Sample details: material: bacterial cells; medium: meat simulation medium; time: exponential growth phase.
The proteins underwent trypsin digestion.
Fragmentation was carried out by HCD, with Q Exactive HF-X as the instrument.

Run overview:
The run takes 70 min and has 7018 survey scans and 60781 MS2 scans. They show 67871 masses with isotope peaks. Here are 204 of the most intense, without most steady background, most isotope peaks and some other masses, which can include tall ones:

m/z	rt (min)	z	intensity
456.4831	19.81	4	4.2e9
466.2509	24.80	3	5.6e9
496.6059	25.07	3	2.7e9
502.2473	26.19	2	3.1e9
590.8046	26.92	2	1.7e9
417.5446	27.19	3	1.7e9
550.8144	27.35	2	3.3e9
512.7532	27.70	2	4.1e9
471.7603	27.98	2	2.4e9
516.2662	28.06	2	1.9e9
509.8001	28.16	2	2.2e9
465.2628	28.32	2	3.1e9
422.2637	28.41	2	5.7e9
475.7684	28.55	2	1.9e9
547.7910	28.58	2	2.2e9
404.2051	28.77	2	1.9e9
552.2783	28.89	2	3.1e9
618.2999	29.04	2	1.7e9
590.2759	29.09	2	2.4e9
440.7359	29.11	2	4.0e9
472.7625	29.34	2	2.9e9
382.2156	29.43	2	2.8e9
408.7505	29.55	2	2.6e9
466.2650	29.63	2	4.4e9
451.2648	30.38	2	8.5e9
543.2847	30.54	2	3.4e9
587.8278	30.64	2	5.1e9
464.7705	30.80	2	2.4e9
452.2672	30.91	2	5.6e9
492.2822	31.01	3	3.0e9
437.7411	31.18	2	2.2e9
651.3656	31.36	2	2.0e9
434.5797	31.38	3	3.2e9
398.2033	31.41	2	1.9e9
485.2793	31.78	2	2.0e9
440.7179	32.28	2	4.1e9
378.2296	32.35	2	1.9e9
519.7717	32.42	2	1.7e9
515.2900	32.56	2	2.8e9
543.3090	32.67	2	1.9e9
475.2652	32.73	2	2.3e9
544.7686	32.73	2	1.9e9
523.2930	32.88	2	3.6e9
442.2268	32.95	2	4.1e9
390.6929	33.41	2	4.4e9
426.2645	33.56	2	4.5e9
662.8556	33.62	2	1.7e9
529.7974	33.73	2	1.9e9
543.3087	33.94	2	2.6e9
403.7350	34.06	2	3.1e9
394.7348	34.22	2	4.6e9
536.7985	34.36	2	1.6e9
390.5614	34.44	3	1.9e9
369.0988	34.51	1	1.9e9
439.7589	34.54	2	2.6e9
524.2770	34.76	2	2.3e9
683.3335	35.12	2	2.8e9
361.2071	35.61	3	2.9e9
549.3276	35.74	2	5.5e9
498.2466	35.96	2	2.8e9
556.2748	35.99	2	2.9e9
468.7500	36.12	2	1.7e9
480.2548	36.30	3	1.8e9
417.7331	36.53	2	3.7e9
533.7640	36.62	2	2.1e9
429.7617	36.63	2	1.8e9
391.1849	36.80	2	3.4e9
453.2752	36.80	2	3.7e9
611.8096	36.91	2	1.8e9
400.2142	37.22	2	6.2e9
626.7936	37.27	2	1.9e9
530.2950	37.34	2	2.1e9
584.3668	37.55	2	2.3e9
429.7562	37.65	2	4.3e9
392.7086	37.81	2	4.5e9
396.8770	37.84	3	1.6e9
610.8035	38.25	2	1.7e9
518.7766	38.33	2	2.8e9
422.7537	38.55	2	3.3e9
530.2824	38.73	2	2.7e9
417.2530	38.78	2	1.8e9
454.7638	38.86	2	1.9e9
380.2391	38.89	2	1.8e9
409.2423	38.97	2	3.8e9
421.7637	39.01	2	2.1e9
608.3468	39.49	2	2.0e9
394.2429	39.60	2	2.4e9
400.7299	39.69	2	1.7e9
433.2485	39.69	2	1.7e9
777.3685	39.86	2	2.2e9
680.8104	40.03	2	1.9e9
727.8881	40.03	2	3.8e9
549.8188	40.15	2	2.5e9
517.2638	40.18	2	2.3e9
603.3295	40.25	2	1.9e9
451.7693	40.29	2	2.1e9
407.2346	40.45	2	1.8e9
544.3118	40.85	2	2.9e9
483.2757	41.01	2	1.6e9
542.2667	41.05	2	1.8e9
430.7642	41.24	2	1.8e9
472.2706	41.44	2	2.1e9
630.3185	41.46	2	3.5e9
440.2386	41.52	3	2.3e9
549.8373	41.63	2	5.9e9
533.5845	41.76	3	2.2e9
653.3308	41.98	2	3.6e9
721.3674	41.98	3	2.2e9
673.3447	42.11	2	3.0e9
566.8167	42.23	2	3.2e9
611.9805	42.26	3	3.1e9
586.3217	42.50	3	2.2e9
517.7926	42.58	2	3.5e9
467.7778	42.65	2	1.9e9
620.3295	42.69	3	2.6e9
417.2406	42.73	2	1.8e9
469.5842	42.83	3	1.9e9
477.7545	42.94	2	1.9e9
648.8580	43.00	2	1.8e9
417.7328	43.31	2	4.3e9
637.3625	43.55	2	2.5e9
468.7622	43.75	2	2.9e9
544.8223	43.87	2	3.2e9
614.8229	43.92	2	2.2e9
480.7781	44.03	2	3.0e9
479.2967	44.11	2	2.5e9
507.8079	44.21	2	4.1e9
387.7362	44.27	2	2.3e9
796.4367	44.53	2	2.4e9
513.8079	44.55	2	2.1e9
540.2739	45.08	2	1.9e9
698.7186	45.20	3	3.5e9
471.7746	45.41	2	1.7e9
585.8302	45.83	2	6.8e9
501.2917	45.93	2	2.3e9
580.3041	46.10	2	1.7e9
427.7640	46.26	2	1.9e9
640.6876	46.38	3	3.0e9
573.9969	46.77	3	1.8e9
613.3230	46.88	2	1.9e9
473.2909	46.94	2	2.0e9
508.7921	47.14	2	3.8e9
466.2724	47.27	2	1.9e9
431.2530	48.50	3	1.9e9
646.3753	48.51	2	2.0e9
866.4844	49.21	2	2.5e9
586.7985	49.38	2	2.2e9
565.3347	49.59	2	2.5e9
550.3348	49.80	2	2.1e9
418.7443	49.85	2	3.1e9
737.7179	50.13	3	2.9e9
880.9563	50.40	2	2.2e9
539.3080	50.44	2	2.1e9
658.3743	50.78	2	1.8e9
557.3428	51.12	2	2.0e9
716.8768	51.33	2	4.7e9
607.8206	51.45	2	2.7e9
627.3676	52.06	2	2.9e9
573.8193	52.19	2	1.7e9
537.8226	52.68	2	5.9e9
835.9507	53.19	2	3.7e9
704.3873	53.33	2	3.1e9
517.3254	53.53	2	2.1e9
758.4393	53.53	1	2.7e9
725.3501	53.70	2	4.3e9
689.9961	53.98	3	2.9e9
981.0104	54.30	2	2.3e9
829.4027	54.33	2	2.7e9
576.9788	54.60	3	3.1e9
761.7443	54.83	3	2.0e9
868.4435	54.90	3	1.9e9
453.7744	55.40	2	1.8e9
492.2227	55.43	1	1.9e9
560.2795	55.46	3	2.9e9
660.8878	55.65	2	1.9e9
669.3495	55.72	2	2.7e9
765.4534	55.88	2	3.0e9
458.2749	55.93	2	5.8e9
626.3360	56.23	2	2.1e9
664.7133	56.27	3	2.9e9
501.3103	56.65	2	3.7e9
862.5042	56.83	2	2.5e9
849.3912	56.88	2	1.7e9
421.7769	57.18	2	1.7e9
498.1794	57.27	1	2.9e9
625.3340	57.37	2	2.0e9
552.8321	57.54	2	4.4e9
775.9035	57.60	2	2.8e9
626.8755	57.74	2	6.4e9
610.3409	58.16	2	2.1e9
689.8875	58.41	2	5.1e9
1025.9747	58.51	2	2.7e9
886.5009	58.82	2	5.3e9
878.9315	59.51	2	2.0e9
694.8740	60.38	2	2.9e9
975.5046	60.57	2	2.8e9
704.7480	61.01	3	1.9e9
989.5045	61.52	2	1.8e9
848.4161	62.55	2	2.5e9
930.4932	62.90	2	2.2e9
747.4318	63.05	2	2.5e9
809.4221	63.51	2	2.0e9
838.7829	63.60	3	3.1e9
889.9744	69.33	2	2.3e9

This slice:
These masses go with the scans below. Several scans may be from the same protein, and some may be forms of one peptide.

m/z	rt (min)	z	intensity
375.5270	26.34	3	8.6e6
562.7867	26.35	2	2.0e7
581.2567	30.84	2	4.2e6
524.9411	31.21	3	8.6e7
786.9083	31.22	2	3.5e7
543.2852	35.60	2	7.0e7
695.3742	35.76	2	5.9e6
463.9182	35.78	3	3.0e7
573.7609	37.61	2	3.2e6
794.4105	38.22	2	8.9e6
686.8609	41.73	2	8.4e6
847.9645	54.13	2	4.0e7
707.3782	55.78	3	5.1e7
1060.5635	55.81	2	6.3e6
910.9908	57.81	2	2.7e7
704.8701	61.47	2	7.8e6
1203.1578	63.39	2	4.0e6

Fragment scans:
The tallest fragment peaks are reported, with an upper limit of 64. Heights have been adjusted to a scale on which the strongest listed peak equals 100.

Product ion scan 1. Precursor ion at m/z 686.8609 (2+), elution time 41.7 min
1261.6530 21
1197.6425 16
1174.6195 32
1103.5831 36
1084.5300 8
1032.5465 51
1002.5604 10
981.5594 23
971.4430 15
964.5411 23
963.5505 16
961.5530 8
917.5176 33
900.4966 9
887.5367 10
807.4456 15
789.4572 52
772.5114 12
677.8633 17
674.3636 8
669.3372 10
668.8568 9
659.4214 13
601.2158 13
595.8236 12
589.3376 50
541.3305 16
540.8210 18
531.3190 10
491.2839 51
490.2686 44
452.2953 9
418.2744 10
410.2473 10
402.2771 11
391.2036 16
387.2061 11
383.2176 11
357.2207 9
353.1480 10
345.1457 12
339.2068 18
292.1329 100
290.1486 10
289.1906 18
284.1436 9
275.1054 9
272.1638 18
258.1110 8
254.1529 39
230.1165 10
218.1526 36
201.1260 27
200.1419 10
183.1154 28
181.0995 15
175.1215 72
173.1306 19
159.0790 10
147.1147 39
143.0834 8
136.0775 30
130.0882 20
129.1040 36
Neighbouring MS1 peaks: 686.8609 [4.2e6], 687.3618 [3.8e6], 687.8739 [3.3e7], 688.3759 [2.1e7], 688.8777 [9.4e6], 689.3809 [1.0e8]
Peaks accounted for:
y1-H2O: 129.1040
y1-NH3: 130.0882
y1: 147.1147
y2-H2O: 200.1419
y2-NH3: 201.1260
y2: 218.1526
y3-NH3: 272.1638
y3: 289.1906
b4-H2O: 353.1480
int. DLK: 357.2207
y4: 402.2771
y5: 531.3190
y11^2: 595.8236
b6: 601.2158
y6: 659.4214
precursor-H2O^2: 677.8633
y7: 772.5114
y8: 887.5367
b9: 971.4430
y9: 1002.5604
b10: 1084.5300
Best candidate: [-17.0265]-QASTDDLKEIAAK [99%]
Protein: protein-N(pi)-phosphohistidine--sucrose phosphotransferase (KIJ07_04245, A0ABS7V3G7)

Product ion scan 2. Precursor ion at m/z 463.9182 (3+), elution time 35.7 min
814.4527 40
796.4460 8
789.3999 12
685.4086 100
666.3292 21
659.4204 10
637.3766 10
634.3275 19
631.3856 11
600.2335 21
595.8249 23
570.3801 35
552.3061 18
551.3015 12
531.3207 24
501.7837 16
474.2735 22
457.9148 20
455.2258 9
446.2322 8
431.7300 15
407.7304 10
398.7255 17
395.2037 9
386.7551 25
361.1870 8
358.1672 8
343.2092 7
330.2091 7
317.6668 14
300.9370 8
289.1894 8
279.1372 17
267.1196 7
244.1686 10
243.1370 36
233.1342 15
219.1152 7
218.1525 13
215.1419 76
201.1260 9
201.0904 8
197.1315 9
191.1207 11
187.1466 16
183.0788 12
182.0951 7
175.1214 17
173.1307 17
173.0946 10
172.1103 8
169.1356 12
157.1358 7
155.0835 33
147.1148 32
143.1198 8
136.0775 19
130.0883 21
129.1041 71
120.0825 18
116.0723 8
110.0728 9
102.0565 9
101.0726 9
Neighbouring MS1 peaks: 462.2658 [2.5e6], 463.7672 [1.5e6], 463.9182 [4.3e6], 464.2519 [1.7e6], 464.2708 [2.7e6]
Relative to scan 1, the neutral mass is about 17.03 Da heavier. Recurring here: that scan's y1, y2, y3, y5, y6 and y11^2.
Peaks accounted for:
a1: 101.0726
Imm-E: 102.0565
y1-H2O: 129.1041
y1-NH3: 130.0883
y1: 147.1148
a2: 172.1103
b2-H2O: 182.0951
b2-NH3: 183.0788
y2-NH3: 201.1260
y2: 218.1525
y3: 289.1894
y6^2: 330.2091
y7^2: 386.7551
precursor-H2O^3: 457.9148
y9^2: 501.7837
y5: 531.3207
y10^2: 552.3061
y11^2: 595.8249
b6-H2O: 600.2335
y6: 659.4204
Best candidate: QASTDDLKEIAAK [99%]
Protein: protein-N(pi)-phosphohistidine--sucrose phosphotransferase (KIJ07_04245, A0ABS7V3G7)

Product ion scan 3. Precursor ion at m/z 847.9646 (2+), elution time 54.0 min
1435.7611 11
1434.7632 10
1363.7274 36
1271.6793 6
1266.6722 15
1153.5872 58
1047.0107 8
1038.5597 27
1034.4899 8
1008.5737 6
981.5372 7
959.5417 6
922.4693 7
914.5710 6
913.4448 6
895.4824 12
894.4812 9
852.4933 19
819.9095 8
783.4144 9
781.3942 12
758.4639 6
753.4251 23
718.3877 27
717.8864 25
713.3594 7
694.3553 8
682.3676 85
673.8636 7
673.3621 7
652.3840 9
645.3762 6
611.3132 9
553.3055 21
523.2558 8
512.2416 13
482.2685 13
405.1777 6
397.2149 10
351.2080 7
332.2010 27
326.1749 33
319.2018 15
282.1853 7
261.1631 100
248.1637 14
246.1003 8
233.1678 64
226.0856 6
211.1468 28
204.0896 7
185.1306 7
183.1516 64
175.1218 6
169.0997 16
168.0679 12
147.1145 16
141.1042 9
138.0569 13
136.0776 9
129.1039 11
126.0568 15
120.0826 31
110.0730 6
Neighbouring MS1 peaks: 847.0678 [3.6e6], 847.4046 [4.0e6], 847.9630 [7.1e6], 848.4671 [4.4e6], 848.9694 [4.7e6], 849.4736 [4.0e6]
Peaks accounted for:
Imm-F: 120.0826
y1-H2O: 129.1039
Imm-Y: 136.0776
int. AP-CO: 141.1042
y1: 147.1145
int. AP: 169.0997
int. PI-CO: 183.1516
int. PI: 211.1468
a2: 233.1678
y2: 248.1637
b2: 261.1631
int. API: 282.1853
y3: 319.2018
int. PID: 326.1749
b3: 332.2010
int. APID: 397.2149
y4: 482.2685
int. PIDGE: 512.2416
y5: 553.3055
int. PIDGEV: 611.3132
y13-H2O^2: 673.3621
y13-H2O^2 iso1: 673.8636
y13^2: 682.3676
y14^2: 717.8864
y14^2 iso1: 718.3877
y7: 753.4251
y8: 852.4933
y9: 981.5372
y10: 1038.5597
y11: 1153.5872
y12: 1266.6722
y13: 1363.7274
y14: 1434.7632
y14 iso1: 1435.7611
Best candidate: IFAPIDGEVTVAYATK [99%]
Protein: protein-N(pi)-phosphohistidine--sucrose phosphotransferase (KIJ07_04245, A0ABS7V3G7)

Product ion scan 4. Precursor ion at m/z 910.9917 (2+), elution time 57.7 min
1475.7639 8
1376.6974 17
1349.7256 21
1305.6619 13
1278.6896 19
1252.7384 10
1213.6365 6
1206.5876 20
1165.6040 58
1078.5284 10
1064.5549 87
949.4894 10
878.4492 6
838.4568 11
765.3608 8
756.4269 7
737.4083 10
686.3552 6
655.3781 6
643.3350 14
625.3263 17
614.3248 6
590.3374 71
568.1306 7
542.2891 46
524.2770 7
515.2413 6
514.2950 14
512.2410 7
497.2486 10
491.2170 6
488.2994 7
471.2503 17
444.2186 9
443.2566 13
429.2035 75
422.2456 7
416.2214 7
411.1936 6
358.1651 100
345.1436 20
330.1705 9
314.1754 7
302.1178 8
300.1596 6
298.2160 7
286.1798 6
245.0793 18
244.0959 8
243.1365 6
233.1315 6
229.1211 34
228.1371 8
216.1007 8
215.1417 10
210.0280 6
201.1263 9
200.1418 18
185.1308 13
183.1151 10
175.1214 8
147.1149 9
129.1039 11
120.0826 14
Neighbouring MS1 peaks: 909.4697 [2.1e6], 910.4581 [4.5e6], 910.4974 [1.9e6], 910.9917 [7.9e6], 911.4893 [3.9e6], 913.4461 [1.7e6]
Peaks accounted for:
Imm-F: 120.0826
y1-H2O: 129.1039
y1: 147.1149
int. IA: 185.1308
a2: 201.1263
int. IT: 215.1417
b2: 229.1211
int. EI: 243.1365
int. DE: 245.0793
int. AIT: 286.1798
int. IAI: 298.2160
int. EIA: 314.1754
a3: 330.1705
b3: 358.1651
y3: 422.2456
int. DEIA: 429.2035
a4: 443.2566
b4: 471.2503
a5: 514.2950
b5-H2O: 524.2770
b5: 542.2891
y5: 590.3374
b6: 655.3781
y6: 737.4083
b7: 756.4269
y7: 838.4568
y8-H2O: 949.4894
y9: 1064.5549
y10: 1165.6040
y11: 1278.6896
y12: 1349.7256
Best candidate: IDEIAITPETFPAFQK at M+1 [99%]
Protein: Uncharacterized protein (KII88_03165, A0AB35FYK0)

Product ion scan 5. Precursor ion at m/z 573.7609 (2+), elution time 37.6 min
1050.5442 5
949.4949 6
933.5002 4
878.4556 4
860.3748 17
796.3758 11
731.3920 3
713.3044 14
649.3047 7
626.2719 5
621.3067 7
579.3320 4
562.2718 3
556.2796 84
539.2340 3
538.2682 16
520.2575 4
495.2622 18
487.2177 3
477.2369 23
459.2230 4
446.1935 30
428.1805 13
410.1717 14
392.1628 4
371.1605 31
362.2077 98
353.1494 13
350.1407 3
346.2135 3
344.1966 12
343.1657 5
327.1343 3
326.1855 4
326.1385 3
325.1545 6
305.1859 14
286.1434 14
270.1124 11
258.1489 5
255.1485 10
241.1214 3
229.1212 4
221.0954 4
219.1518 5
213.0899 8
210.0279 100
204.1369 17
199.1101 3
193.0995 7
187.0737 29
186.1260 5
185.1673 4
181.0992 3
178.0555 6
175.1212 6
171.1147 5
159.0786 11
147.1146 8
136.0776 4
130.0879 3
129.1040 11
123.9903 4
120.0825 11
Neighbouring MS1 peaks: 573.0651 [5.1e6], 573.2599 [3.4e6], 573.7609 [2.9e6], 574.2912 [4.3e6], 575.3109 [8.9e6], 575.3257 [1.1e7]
Peaks accounted for:
Imm-F: 120.0825
y1-H2O: 129.1040
y1-NH3: 130.0879
y1: 147.1146
a2: 159.0786
y2-H2O: 186.1260
b2: 187.0737
y2: 204.1369
a3: 258.1489
b3: 286.1434
y5: 539.2340
y6-CH4SO: 562.2718
y6: 626.2719
y7-CH4SO: 649.3047
y7: 713.3044
y8-CH4SO: 796.3758
y8: 860.3748
Best candidate: DAVFSSGM[+15.9949]MGK at M+1 [50%]; or DAVFSSGMM[+15.9949]GK at M+1 [50%]
Protein: protein-N(pi)-phosphohistidine--sucrose phosphotransferase (KIJ07_04245, A0ABS7V3G7)

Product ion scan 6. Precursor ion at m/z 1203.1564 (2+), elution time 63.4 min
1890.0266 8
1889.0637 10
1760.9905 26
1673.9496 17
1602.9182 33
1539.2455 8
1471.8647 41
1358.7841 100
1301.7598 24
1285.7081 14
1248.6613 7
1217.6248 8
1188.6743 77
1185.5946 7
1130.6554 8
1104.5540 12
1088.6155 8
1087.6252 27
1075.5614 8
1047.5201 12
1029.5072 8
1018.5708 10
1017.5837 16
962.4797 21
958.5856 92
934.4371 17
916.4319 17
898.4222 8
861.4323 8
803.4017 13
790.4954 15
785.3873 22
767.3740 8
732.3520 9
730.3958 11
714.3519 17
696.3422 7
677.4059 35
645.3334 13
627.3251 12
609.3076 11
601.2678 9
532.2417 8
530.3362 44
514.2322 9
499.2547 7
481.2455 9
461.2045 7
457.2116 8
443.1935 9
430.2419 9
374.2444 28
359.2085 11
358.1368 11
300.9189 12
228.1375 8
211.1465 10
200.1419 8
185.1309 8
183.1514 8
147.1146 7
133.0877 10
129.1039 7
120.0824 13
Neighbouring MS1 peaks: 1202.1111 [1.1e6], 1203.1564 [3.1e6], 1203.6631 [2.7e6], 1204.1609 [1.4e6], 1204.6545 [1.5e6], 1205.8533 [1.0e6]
Peaks accounted for:
Imm-F: 120.0824
y1-H2O: 129.1039
y1: 147.1146
b2: 185.1309
int. NL-CO: 200.1419
int. NL: 228.1375
y3: 374.2444
b6-H2O: 499.2547
y5: 530.3362
b8-H2O: 627.3251
b8: 645.3334
y6: 677.4059
b9-H2O: 714.3519
b9: 732.3520
b10-H2O: 785.3873
y7: 790.4954
b10: 803.4017
b11-H2O: 916.4319
b11: 934.4371
y9: 958.5856
b12-H2O: 1029.5072
b12: 1047.5201
y10: 1087.6252
b13: 1104.5540
y11: 1188.6743
b14: 1217.6248
y12: 1301.7598
y13: 1358.7841
y14: 1471.8647
y15: 1602.9182
y16: 1673.9496
y17: 1760.9905
y19: 1889.0637
Best candidate: ALSSSAGASAMLGITEPALFGVNLK [99%]
Protein: protein-N(pi)-phosphohistidine--sucrose phosphotransferase (KIJ07_04245, A0ABS7V3G7)

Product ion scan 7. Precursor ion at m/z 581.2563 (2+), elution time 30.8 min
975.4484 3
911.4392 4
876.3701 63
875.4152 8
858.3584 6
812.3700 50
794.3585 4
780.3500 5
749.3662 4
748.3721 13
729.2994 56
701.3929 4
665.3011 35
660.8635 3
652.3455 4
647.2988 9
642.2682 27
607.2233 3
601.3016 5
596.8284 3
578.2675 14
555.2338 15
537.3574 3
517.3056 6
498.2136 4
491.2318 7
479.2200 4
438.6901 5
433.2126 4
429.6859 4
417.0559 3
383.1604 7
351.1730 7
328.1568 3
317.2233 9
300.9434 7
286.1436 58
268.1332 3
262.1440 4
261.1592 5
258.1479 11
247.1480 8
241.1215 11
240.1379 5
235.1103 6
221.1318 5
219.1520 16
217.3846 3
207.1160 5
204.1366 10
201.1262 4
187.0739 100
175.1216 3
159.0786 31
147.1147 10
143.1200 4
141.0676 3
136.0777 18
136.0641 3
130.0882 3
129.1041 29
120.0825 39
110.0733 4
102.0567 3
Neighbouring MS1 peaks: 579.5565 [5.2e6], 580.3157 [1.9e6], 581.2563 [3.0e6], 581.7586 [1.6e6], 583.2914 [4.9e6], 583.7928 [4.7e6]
Peaks accounted for:
Imm-F: 120.0825
y1-H2O: 129.1041
y1-NH3: 130.0882
y1: 147.1147
a2: 159.0786
b2: 187.0739
y2: 204.1366
int. FS-CO: 207.1160
int. VF-CO: 219.1520
int. FS: 235.1103
int. VF: 247.1480
a3: 258.1479
b3-H2O: 268.1332
b3: 286.1436
y3: 351.1730
y8-H2O^2: 429.6859
b4: 433.2126
y8^2: 438.6901
y9-H2O^2: 479.2200
y5-CH4SO: 491.2318
y4: 498.2136
y5: 555.2338
y6-CH4SO: 578.2675
y6: 642.2682
y7-CH4SO: 665.3011
y7: 729.2994
y8-CH4SO: 812.3700
y8-H2O: 858.3584
y8: 876.3701
y9-CH4SO: 911.4392
y9: 975.4484
Best candidate: DAVFSSGM[+15.9949]M[+15.9949]GK [99%]
Protein: protein-N(pi)-phosphohistidine--sucrose phosphotransferase (KIJ07_04245, A0ABS7V3G7)

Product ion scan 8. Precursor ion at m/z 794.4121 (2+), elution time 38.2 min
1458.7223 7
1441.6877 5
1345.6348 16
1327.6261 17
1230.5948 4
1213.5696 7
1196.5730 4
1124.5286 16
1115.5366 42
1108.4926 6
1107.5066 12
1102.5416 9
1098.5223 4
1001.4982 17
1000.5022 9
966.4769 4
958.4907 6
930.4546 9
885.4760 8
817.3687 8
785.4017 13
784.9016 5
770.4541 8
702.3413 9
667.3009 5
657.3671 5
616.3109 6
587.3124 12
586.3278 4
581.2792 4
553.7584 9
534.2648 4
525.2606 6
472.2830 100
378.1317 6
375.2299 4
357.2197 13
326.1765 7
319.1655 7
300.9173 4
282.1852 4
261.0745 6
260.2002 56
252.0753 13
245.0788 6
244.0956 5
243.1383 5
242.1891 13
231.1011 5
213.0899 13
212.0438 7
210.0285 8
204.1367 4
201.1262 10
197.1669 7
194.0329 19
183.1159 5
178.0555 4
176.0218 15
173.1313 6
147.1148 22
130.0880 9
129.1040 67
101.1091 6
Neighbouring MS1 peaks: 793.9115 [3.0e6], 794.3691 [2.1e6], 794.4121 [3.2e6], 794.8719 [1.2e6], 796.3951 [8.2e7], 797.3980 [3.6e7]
Peaks accounted for:
a1: 101.1091
y1-H2O: 129.1040
y1-NH3: 130.0880
y1: 147.1148
int. DP: 213.0899
b2: 242.1891
int. DQ: 244.0956
y2: 260.2002
int. PDL: 326.1765
b3: 357.2197
y3: 375.2299
y4: 472.2830
b5: 586.3278
y5: 587.3124
b6: 657.3671
y6: 702.3413
b7: 770.4541
precursor-H2O^2: 784.9016
precursor-NH3^2: 785.4017
y7: 817.3687
b8: 885.4760
y8: 930.4546
b9: 1000.5022
y9: 1001.4982
b10-NH3: 1098.5223
y10: 1102.5416
b10: 1115.5366
y11-NH3: 1213.5696
y11: 1230.5948
b12: 1327.6261
y12: 1345.6348
y13-NH3: 1441.6877
y13: 1458.7223
Best candidate: KIDQTALDDDPDLK at M+1 [99%]
Protein: protein-N(pi)-phosphohistidine--sucrose phosphotransferase (KIJ07_04245, A0ABS7V3G7)

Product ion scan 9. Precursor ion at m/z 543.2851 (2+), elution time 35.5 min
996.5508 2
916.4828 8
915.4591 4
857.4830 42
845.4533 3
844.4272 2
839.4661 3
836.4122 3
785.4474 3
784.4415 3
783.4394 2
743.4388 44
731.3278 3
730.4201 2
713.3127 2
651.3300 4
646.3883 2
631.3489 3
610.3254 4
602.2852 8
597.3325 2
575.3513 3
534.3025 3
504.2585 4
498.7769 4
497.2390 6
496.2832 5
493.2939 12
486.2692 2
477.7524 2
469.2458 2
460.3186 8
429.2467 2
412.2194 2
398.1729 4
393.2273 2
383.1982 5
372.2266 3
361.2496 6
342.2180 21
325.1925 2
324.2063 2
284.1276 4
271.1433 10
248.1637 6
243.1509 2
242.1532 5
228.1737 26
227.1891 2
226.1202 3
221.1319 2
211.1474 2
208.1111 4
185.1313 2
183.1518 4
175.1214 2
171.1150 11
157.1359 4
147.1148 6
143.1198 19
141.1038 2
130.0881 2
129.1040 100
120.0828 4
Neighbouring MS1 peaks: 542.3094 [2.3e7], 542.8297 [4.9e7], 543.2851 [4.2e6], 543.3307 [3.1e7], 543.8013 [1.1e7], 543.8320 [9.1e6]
Peaks accounted for:
y1-H2O: 129.1040
y1-NH3: 130.0881
a2: 143.1198
y1: 147.1148
b2: 171.1150
b3: 242.1532
y5: 602.2852
y6-H2O: 713.3127
y6: 731.3278
y8: 915.4591
Best candidate: GIAIEPEDNK [90%]
Protein: protein-N(pi)-phosphohistidine--sucrose phosphotransferase (KIJ07_04245, A0ABS7V3G7)
Likely also present: VKNPADVLTK (2+, m/z 542.83): b2 228.1737, y2 248.1637, b3 342.2180, y3 361.2496, y4 460.3186, y5 575.3513, y6 646.3883, y7 743.4388, y8 857.4830

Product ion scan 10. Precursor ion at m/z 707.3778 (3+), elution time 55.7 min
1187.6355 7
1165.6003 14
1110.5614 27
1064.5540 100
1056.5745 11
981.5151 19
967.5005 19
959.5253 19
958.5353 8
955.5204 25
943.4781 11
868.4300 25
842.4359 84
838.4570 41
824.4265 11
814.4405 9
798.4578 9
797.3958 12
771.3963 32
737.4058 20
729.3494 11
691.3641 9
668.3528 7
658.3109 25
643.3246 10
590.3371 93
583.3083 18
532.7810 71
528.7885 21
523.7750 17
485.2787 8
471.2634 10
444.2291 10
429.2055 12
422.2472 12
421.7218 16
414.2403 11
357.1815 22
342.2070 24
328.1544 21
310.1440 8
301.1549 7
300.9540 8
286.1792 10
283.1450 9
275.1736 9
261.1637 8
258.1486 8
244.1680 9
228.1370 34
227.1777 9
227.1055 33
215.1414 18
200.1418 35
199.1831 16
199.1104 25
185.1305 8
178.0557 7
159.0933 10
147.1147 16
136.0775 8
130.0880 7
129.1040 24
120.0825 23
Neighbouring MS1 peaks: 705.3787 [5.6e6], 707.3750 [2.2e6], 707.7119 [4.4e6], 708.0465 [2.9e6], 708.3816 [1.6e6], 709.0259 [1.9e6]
Peaks accounted for:
Imm-F: 120.0825
y1-H2O: 129.1040
y1-NH3: 130.0880
y1: 147.1147
int. IA: 185.1305
b4-NH3^2: 199.1104
int. IT: 215.1414
int. PE: 227.1055
y2-NH3: 258.1486
y2: 275.1736
b3-H2O: 283.1450
int. AIT: 286.1792
b3: 301.1549
int. TPE-H2O: 310.1440
int. TPE: 328.1544
b4: 414.2403
b8^2: 421.7218
y3: 422.2472
int. DEIA: 429.2055
int. PAFQ: 444.2291
y9-H2O^2: 523.7750
b10^2: 528.7885
y9^2: 532.7810
y10^2: 583.3083
y5: 590.3371
b6: 658.3109
y6: 737.4058
b7: 771.3963
a8: 814.4405
b8-H2O: 824.4265
y7: 838.4570
b8: 842.4359
b9: 955.5204
y8: 967.5005
b10: 1056.5745
y9: 1064.5540
y10: 1165.6003
Best candidate: DGKIDEIAITPETFPAFQK [99%]
Protein: Uncharacterized protein (KII88_03165, A0AB35FYK0)

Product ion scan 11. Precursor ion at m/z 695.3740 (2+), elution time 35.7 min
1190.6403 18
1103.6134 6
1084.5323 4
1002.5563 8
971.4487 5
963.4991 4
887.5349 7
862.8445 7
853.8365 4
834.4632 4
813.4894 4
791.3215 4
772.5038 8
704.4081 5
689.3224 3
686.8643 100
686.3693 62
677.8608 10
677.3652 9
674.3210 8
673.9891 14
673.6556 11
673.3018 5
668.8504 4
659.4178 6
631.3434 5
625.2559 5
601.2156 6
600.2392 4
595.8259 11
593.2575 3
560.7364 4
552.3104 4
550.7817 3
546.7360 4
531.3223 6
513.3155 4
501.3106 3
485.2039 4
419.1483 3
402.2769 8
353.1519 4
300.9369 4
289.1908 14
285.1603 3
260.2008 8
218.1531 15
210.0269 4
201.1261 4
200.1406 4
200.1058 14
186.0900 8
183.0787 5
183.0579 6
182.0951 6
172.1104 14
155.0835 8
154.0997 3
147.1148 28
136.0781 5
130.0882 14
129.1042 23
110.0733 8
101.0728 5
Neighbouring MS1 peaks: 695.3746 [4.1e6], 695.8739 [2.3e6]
Same neutral mass as scan 2, at another charge and at about the same time. Shared peaks include that scan's y1, y2, y3, y5, y6, y10^2 and y11^2.
Peaks accounted for:
a1: 101.0728
y1-H2O: 129.1042
y1-NH3: 130.0882
y1: 147.1148
a2: 172.1104
b2-H2O: 182.0951
b2-NH3: 183.0787
b2: 200.1058
y2-H2O: 200.1406
y2-NH3: 201.1261
y2: 218.1531
y3: 289.1908
y4: 402.2769
int. STDD: 419.1483
b5-H2O: 485.2039
y5-H2O: 513.3155
y5: 531.3223
y10^2: 552.3104
y11^2: 595.8259
b6-H2O: 600.2392
b6-NH3: 601.2156
y12^2: 631.3434
y6: 659.4178
precursor-H2O^2: 686.3693
precursor-NH3^2: 686.8643
y7: 772.5038
y8: 887.5349
b9-NH3: 971.4487
y9: 1002.5563
b10-NH3: 1084.5323
y10: 1103.6134
y11: 1190.6403
Best candidate: QASTDDLKEIAAK [99%]
Protein: protein-N(pi)-phosphohistidine--sucrose phosphotransferase (KIJ07_04245, A0ABS7V3G7)

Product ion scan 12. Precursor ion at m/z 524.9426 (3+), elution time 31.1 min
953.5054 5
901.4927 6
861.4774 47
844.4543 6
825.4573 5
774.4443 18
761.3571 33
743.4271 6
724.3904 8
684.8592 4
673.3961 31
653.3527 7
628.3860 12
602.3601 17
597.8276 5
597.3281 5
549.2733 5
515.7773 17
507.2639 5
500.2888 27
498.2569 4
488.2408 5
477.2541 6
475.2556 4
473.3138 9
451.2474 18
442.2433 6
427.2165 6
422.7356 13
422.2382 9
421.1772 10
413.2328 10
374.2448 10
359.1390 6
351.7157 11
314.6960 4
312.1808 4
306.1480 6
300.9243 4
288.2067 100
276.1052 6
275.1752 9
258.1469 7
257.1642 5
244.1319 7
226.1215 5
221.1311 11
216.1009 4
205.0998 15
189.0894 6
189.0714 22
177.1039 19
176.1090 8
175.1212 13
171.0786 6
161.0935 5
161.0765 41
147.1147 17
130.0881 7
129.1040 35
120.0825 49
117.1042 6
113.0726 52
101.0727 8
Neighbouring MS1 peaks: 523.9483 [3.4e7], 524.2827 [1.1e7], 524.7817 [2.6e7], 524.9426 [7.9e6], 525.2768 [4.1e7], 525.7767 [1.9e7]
Peaks accounted for:
Imm-Q: 101.0727
Imm-F: 120.0825
y1: 175.1212
a2: 177.1039
b2: 205.0998
b3: 306.1480
y2: 312.1808
y8^2: 477.2541
y12^2: 684.8592
y6: 724.3904
y8: 953.5054
Best candidate: GFTSQVTQGQQVHR [90%]
Protein: protein-N(pi)-phosphohistidine--sucrose phosphotransferase (KIJ07_04245, A0ABS7V3G7)
Likely also present: GMSTAEVVQK (2+, m/z 525.27): y1 147.1147, b2 189.0714, y2 275.1752, b3 276.1052, y3 374.2448, y4 473.3138, y5 602.3601, y6 673.3961, y7 774.4443, y8 861.4774

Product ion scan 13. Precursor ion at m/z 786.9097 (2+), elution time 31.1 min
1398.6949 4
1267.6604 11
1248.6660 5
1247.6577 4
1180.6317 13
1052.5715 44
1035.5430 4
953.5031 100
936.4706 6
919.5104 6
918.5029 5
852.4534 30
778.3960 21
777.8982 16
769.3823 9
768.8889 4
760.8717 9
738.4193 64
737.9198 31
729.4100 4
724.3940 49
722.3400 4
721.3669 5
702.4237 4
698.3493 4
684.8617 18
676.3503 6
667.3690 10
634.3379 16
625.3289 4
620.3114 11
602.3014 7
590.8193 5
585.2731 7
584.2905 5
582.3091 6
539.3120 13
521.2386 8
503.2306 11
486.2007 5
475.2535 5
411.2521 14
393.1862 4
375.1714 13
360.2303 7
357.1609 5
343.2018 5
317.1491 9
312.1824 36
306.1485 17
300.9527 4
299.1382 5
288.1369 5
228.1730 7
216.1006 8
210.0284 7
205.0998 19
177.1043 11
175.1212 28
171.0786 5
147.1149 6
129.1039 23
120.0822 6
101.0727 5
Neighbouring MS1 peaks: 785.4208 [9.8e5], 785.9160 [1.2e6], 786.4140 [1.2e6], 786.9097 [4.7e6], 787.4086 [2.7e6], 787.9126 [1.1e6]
The same neutral mass as scan 12, at another charge and at about the same time. Shared peaks include scan 12's b2, b3, y1, y2, y6, y8 and y12^2.
Peaks accounted for:
Imm-Q: 101.0727
Imm-F: 120.0822
y1: 175.1212
a2: 177.1043
b2: 205.0998
int. SQ: 216.1006
b3-H2O: 288.1369
int. TSQ-H2O: 299.1382
b3: 306.1485
y2: 312.1824
int. TSQ: 317.1491
b4-H2O: 375.1714
b4: 393.1862
y3: 411.2521
b5-H2O: 503.2306
b5: 521.2386
y4: 539.3120
y10-NH3^2: 582.3091
y10^2: 590.8193
b6-H2O: 602.3014
b6: 620.3114
y11-H2O^2: 625.3289
y11^2: 634.3379
y5: 667.3690
y12-NH3^2: 676.3503
y12^2: 684.8617
b7: 721.3669
y6: 724.3940
precursor-H2O^2: 777.8982
precursor-NH3^2: 778.3960
y7: 852.4534
y8-NH3: 936.4706
y8: 953.5031
y9-NH3: 1035.5430
y9: 1052.5715
y10: 1180.6317
y11: 1267.6604
b13: 1398.6949
Best candidate: GFTSQVTQGQQVHR [99%]
Protein: protein-N(pi)-phosphohistidine--sucrose phosphotransferase (KIJ07_04245, A0ABS7V3G7)

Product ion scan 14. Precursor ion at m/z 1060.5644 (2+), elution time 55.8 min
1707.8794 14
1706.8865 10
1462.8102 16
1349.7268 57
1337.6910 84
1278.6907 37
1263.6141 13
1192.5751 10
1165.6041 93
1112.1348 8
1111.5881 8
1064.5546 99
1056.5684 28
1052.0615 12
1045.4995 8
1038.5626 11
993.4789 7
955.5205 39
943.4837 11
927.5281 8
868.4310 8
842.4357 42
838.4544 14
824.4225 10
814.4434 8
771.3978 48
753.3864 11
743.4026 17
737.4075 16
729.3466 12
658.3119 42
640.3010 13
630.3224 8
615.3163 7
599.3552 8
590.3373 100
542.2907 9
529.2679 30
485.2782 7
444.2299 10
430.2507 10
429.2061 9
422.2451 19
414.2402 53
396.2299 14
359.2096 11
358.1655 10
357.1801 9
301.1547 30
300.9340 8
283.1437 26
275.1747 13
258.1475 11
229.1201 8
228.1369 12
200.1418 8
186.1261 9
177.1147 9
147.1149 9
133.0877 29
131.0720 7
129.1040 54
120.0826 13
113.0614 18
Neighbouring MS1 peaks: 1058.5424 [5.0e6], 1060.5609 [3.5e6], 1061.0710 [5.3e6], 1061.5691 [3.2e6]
The same neutral mass as scan 10, at another charge and at about the same time. Shared peaks include scan 10's y1, y2, y3, y5, y6, y7, y9 and y10.
Peaks accounted for:
Imm-F: 120.0826
y1-H2O: 129.1040
y1: 147.1149
int. GK: 186.1261
int. ID: 229.1201
y2-NH3: 258.1475
y2: 275.1747
b3-H2O: 283.1437
b3: 301.1547
int. IDE: 358.1655
b4-H2O: 396.2299
b4: 414.2402
y3: 422.2451
int. DEIA: 429.2061
int. PAFQ: 444.2299
b5: 529.2679
y5: 590.3373
b6-H2O: 640.3010
b6: 658.3119
y6: 737.4075
a7: 743.4026
b7-H2O: 753.3864
b7: 771.3978
a8: 814.4434
b8-H2O: 824.4225
y7: 838.4544
b8: 842.4357
a9: 927.5281
b9: 955.5205
b10-H2O: 1038.5626
b10: 1056.5684
y9: 1064.5546
y10: 1165.6041
y11: 1278.6907
y12: 1349.7268
y13: 1462.8102
y15: 1706.8865
y15 iso1: 1707.8794
Best candidate: DGKIDEIAITPETFPAFQK [99%]
Protein: Uncharacterized protein (KII88_03165, A0AB35FYK0)

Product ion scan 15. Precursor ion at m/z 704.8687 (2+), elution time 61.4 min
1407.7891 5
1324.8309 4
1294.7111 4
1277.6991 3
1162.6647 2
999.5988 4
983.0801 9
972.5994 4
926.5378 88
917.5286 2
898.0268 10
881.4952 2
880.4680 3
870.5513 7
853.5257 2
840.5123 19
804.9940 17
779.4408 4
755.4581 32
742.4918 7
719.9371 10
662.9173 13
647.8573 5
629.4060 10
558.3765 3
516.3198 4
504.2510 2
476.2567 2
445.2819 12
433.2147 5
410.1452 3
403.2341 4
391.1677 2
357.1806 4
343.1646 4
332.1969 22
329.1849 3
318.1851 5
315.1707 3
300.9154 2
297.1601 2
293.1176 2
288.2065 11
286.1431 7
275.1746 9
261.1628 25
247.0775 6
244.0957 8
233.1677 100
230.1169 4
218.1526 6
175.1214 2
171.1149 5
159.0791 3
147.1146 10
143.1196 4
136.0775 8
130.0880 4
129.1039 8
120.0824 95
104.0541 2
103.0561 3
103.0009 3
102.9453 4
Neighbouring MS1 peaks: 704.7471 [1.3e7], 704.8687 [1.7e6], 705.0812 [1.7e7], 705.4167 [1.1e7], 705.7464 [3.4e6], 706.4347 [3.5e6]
Peaks accounted for:
Imm-M: 104.0541
Imm-Y: 136.0775
y1: 175.1214
b2: 247.0775
y2: 288.2065
y3: 403.2341
b3: 410.1452
y4: 516.3198
y5: 629.4060
y6: 742.4918
y7-NH3: 853.5257
y7: 870.5513
y8: 999.5988
y9: 1162.6647
y10: 1277.6991
Best candidate: MDYEQLLIDLR [90%]
Protein: Uncharacterized protein (KII88_03165, A0AB35FYK0)
Likely also present: FLGDAVANPVRPFVAIIGGAK (3+, m/z 704.75): y1 147.1146, y2 218.1526, b2 261.1628, y3 275.1746, b3 318.1851, y4 332.1969, b4 433.2147, y5 445.2819, b5 504.2510, y10 972.5994, y13 1324.8309

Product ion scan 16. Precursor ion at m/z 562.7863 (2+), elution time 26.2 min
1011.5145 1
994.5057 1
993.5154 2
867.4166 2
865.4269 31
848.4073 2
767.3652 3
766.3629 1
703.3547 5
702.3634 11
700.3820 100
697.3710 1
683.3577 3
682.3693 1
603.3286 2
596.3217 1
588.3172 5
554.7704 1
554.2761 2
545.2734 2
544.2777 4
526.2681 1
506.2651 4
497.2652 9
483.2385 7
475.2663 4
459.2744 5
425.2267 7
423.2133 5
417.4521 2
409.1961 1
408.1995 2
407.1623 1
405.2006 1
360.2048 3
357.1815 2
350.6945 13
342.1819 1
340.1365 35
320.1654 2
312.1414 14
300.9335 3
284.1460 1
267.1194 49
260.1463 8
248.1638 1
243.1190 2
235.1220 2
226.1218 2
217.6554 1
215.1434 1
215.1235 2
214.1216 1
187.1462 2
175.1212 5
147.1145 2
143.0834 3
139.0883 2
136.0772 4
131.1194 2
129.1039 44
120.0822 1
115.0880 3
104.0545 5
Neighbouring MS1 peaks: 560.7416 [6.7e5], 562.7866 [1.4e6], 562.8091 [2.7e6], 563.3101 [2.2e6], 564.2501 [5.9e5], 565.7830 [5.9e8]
Peaks accounted for:
Imm-M: 104.0545
Imm-Y: 136.0772
y1: 175.1212
b2-NH3: 243.1190
b2: 260.1463
y3: 360.2048
b3-H2O: 405.2006
int. YNE: 407.1623
b3: 423.2133
y4: 459.2744
y8^2: 497.2652
precursor-NH3^2: 554.2761
y5: 588.3172
y6: 702.3634
y7-NH3: 848.4073
y7: 865.4269
y8: 993.5154
Best candidate: MKYNEVANR [99%]
Protein: protein-N(pi)-phosphohistidine--sucrose phosphotransferase (KIJ07_04245, A0ABS7V3G7)

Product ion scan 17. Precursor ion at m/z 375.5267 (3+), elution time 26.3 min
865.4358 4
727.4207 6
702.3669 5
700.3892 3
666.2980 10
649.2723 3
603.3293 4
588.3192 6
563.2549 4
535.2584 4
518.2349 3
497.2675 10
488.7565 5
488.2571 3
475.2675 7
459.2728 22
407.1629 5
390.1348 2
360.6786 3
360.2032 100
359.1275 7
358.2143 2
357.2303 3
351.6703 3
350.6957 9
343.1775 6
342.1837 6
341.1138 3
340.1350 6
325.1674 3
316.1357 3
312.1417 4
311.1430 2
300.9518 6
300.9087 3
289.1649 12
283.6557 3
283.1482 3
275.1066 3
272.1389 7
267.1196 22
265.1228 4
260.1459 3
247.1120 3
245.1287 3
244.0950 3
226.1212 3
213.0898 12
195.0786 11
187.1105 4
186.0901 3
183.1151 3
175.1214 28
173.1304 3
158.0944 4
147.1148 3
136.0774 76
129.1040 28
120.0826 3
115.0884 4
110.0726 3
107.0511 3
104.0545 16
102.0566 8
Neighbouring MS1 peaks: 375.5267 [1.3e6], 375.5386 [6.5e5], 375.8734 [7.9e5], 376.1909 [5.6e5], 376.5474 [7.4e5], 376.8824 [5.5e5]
Same neutral mass as scan 16, in a different charge state and at about the same time. Recurring here: that scan's b2, y1, y3, y4, y5, y6, y7 and y8^2.
Peaks accounted for:
Imm-E: 102.0566
Imm-M: 104.0545
Imm-Y: 136.0774
y1-NH3: 158.0944
y1: 175.1214
int. AN: 186.0901
int. NE: 244.0950
b2: 260.1459
y2-NH3: 272.1389
y2: 289.1649
y3-NH3: 343.1775
y3: 360.2032
int. YNE: 407.1629
y4: 459.2728
y8-H2O^2: 488.2571
y8-NH3^2: 488.7565
y8^2: 497.2675
int. KYNE: 535.2584
y5: 588.3192
b5-NH3: 649.2723
b5: 666.2980
y6: 702.3669
y7: 865.4358
Best candidate: MKYNEVANR [99%]
Protein: protein-N(pi)-phosphohistidine--sucrose phosphotransferase (KIJ07_04245, A0ABS7V3G7)

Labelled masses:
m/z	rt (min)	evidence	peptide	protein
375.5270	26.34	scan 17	MKYNEVANR	protein-N(pi)-phosphohistidine--sucrose phosphotransferase (A0ABS7V3G7)
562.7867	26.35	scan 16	MKYNEVANR	protein-N(pi)-phosphohistidine--sucrose phosphotransferase (A0ABS7V3G7)
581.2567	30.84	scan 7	DAVFSSGM[+15.9949]M[+15.9949]GK	protein-N(pi)-phosphohistidine--sucrose phosphotransferase (A0ABS7V3G7)
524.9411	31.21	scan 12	GFTSQVTQGQQVHR	protein-N(pi)-phosphohistidine--sucrose phosphotransferase (A0ABS7V3G7)
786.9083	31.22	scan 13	GFTSQVTQGQQVHR	protein-N(pi)-phosphohistidine--sucrose phosphotransferase (A0ABS7V3G7)
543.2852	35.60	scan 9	GIAIEPEDNK	protein-N(pi)-phosphohistidine--sucrose phosphotransferase (A0ABS7V3G7)
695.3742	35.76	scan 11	QASTDDLKEIAAK	protein-N(pi)-phosphohistidine--sucrose phosphotransferase (A0ABS7V3G7)
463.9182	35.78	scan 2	QASTDDLKEIAAK	protein-N(pi)-phosphohistidine--sucrose phosphotransferase (A0ABS7V3G7)
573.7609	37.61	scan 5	DAVFSSGM[+15.9949]MGK at M+1 (site uncertain)	protein-N(pi)-phosphohistidine--sucrose phosphotransferase (A0ABS7V3G7)
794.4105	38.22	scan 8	KIDQTALDDDPDLK at M+1	protein-N(pi)-phosphohistidine--sucrose phosphotransferase (A0ABS7V3G7)
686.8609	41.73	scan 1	[-17.0265]-QASTDDLKEIAAK	protein-N(pi)-phosphohistidine--sucrose phosphotransferase (A0ABS7V3G7)
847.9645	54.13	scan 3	IFAPIDGEVTVAYATK	protein-N(pi)-phosphohistidine--sucrose phosphotransferase (A0ABS7V3G7)
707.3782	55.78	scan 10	DGKIDEIAITPETFPAFQK	Uncharacterized protein (A0AB35FYK0)
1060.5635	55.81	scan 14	DGKIDEIAITPETFPAFQK	Uncharacterized protein (A0AB35FYK0)
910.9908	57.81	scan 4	IDEIAITPETFPAFQK at M+1	Uncharacterized protein (A0AB35FYK0)
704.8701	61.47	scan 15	MDYEQLLIDLR	Uncharacterized protein (A0AB35FYK0)
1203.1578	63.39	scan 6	ALSSSAGASAMLGITEPALFGVNLK	protein-N(pi)-phosphohistidine--sucrose phosphotransferase (A0ABS7V3G7)

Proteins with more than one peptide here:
- Scans 1, 2, 3, 5, 6, 7, 8, 9, 11, 12, 13, 16 and 17: 8 peptides of protein-N(pi)-phosphohistidine--sucrose phosphotransferase (KIJ07_04245, A0ABS7V3G7). These scans cover residues 1-9, 38-51, 84-96, 374-398, 506-542 and 570-583 of its 646 residues.
- Scans 4, 10, 14 and 15: 3 peptides of Uncharacterized protein (KII88_03165, A0AB35FYK0). These scans cover residues 1-30 of its 57 residues.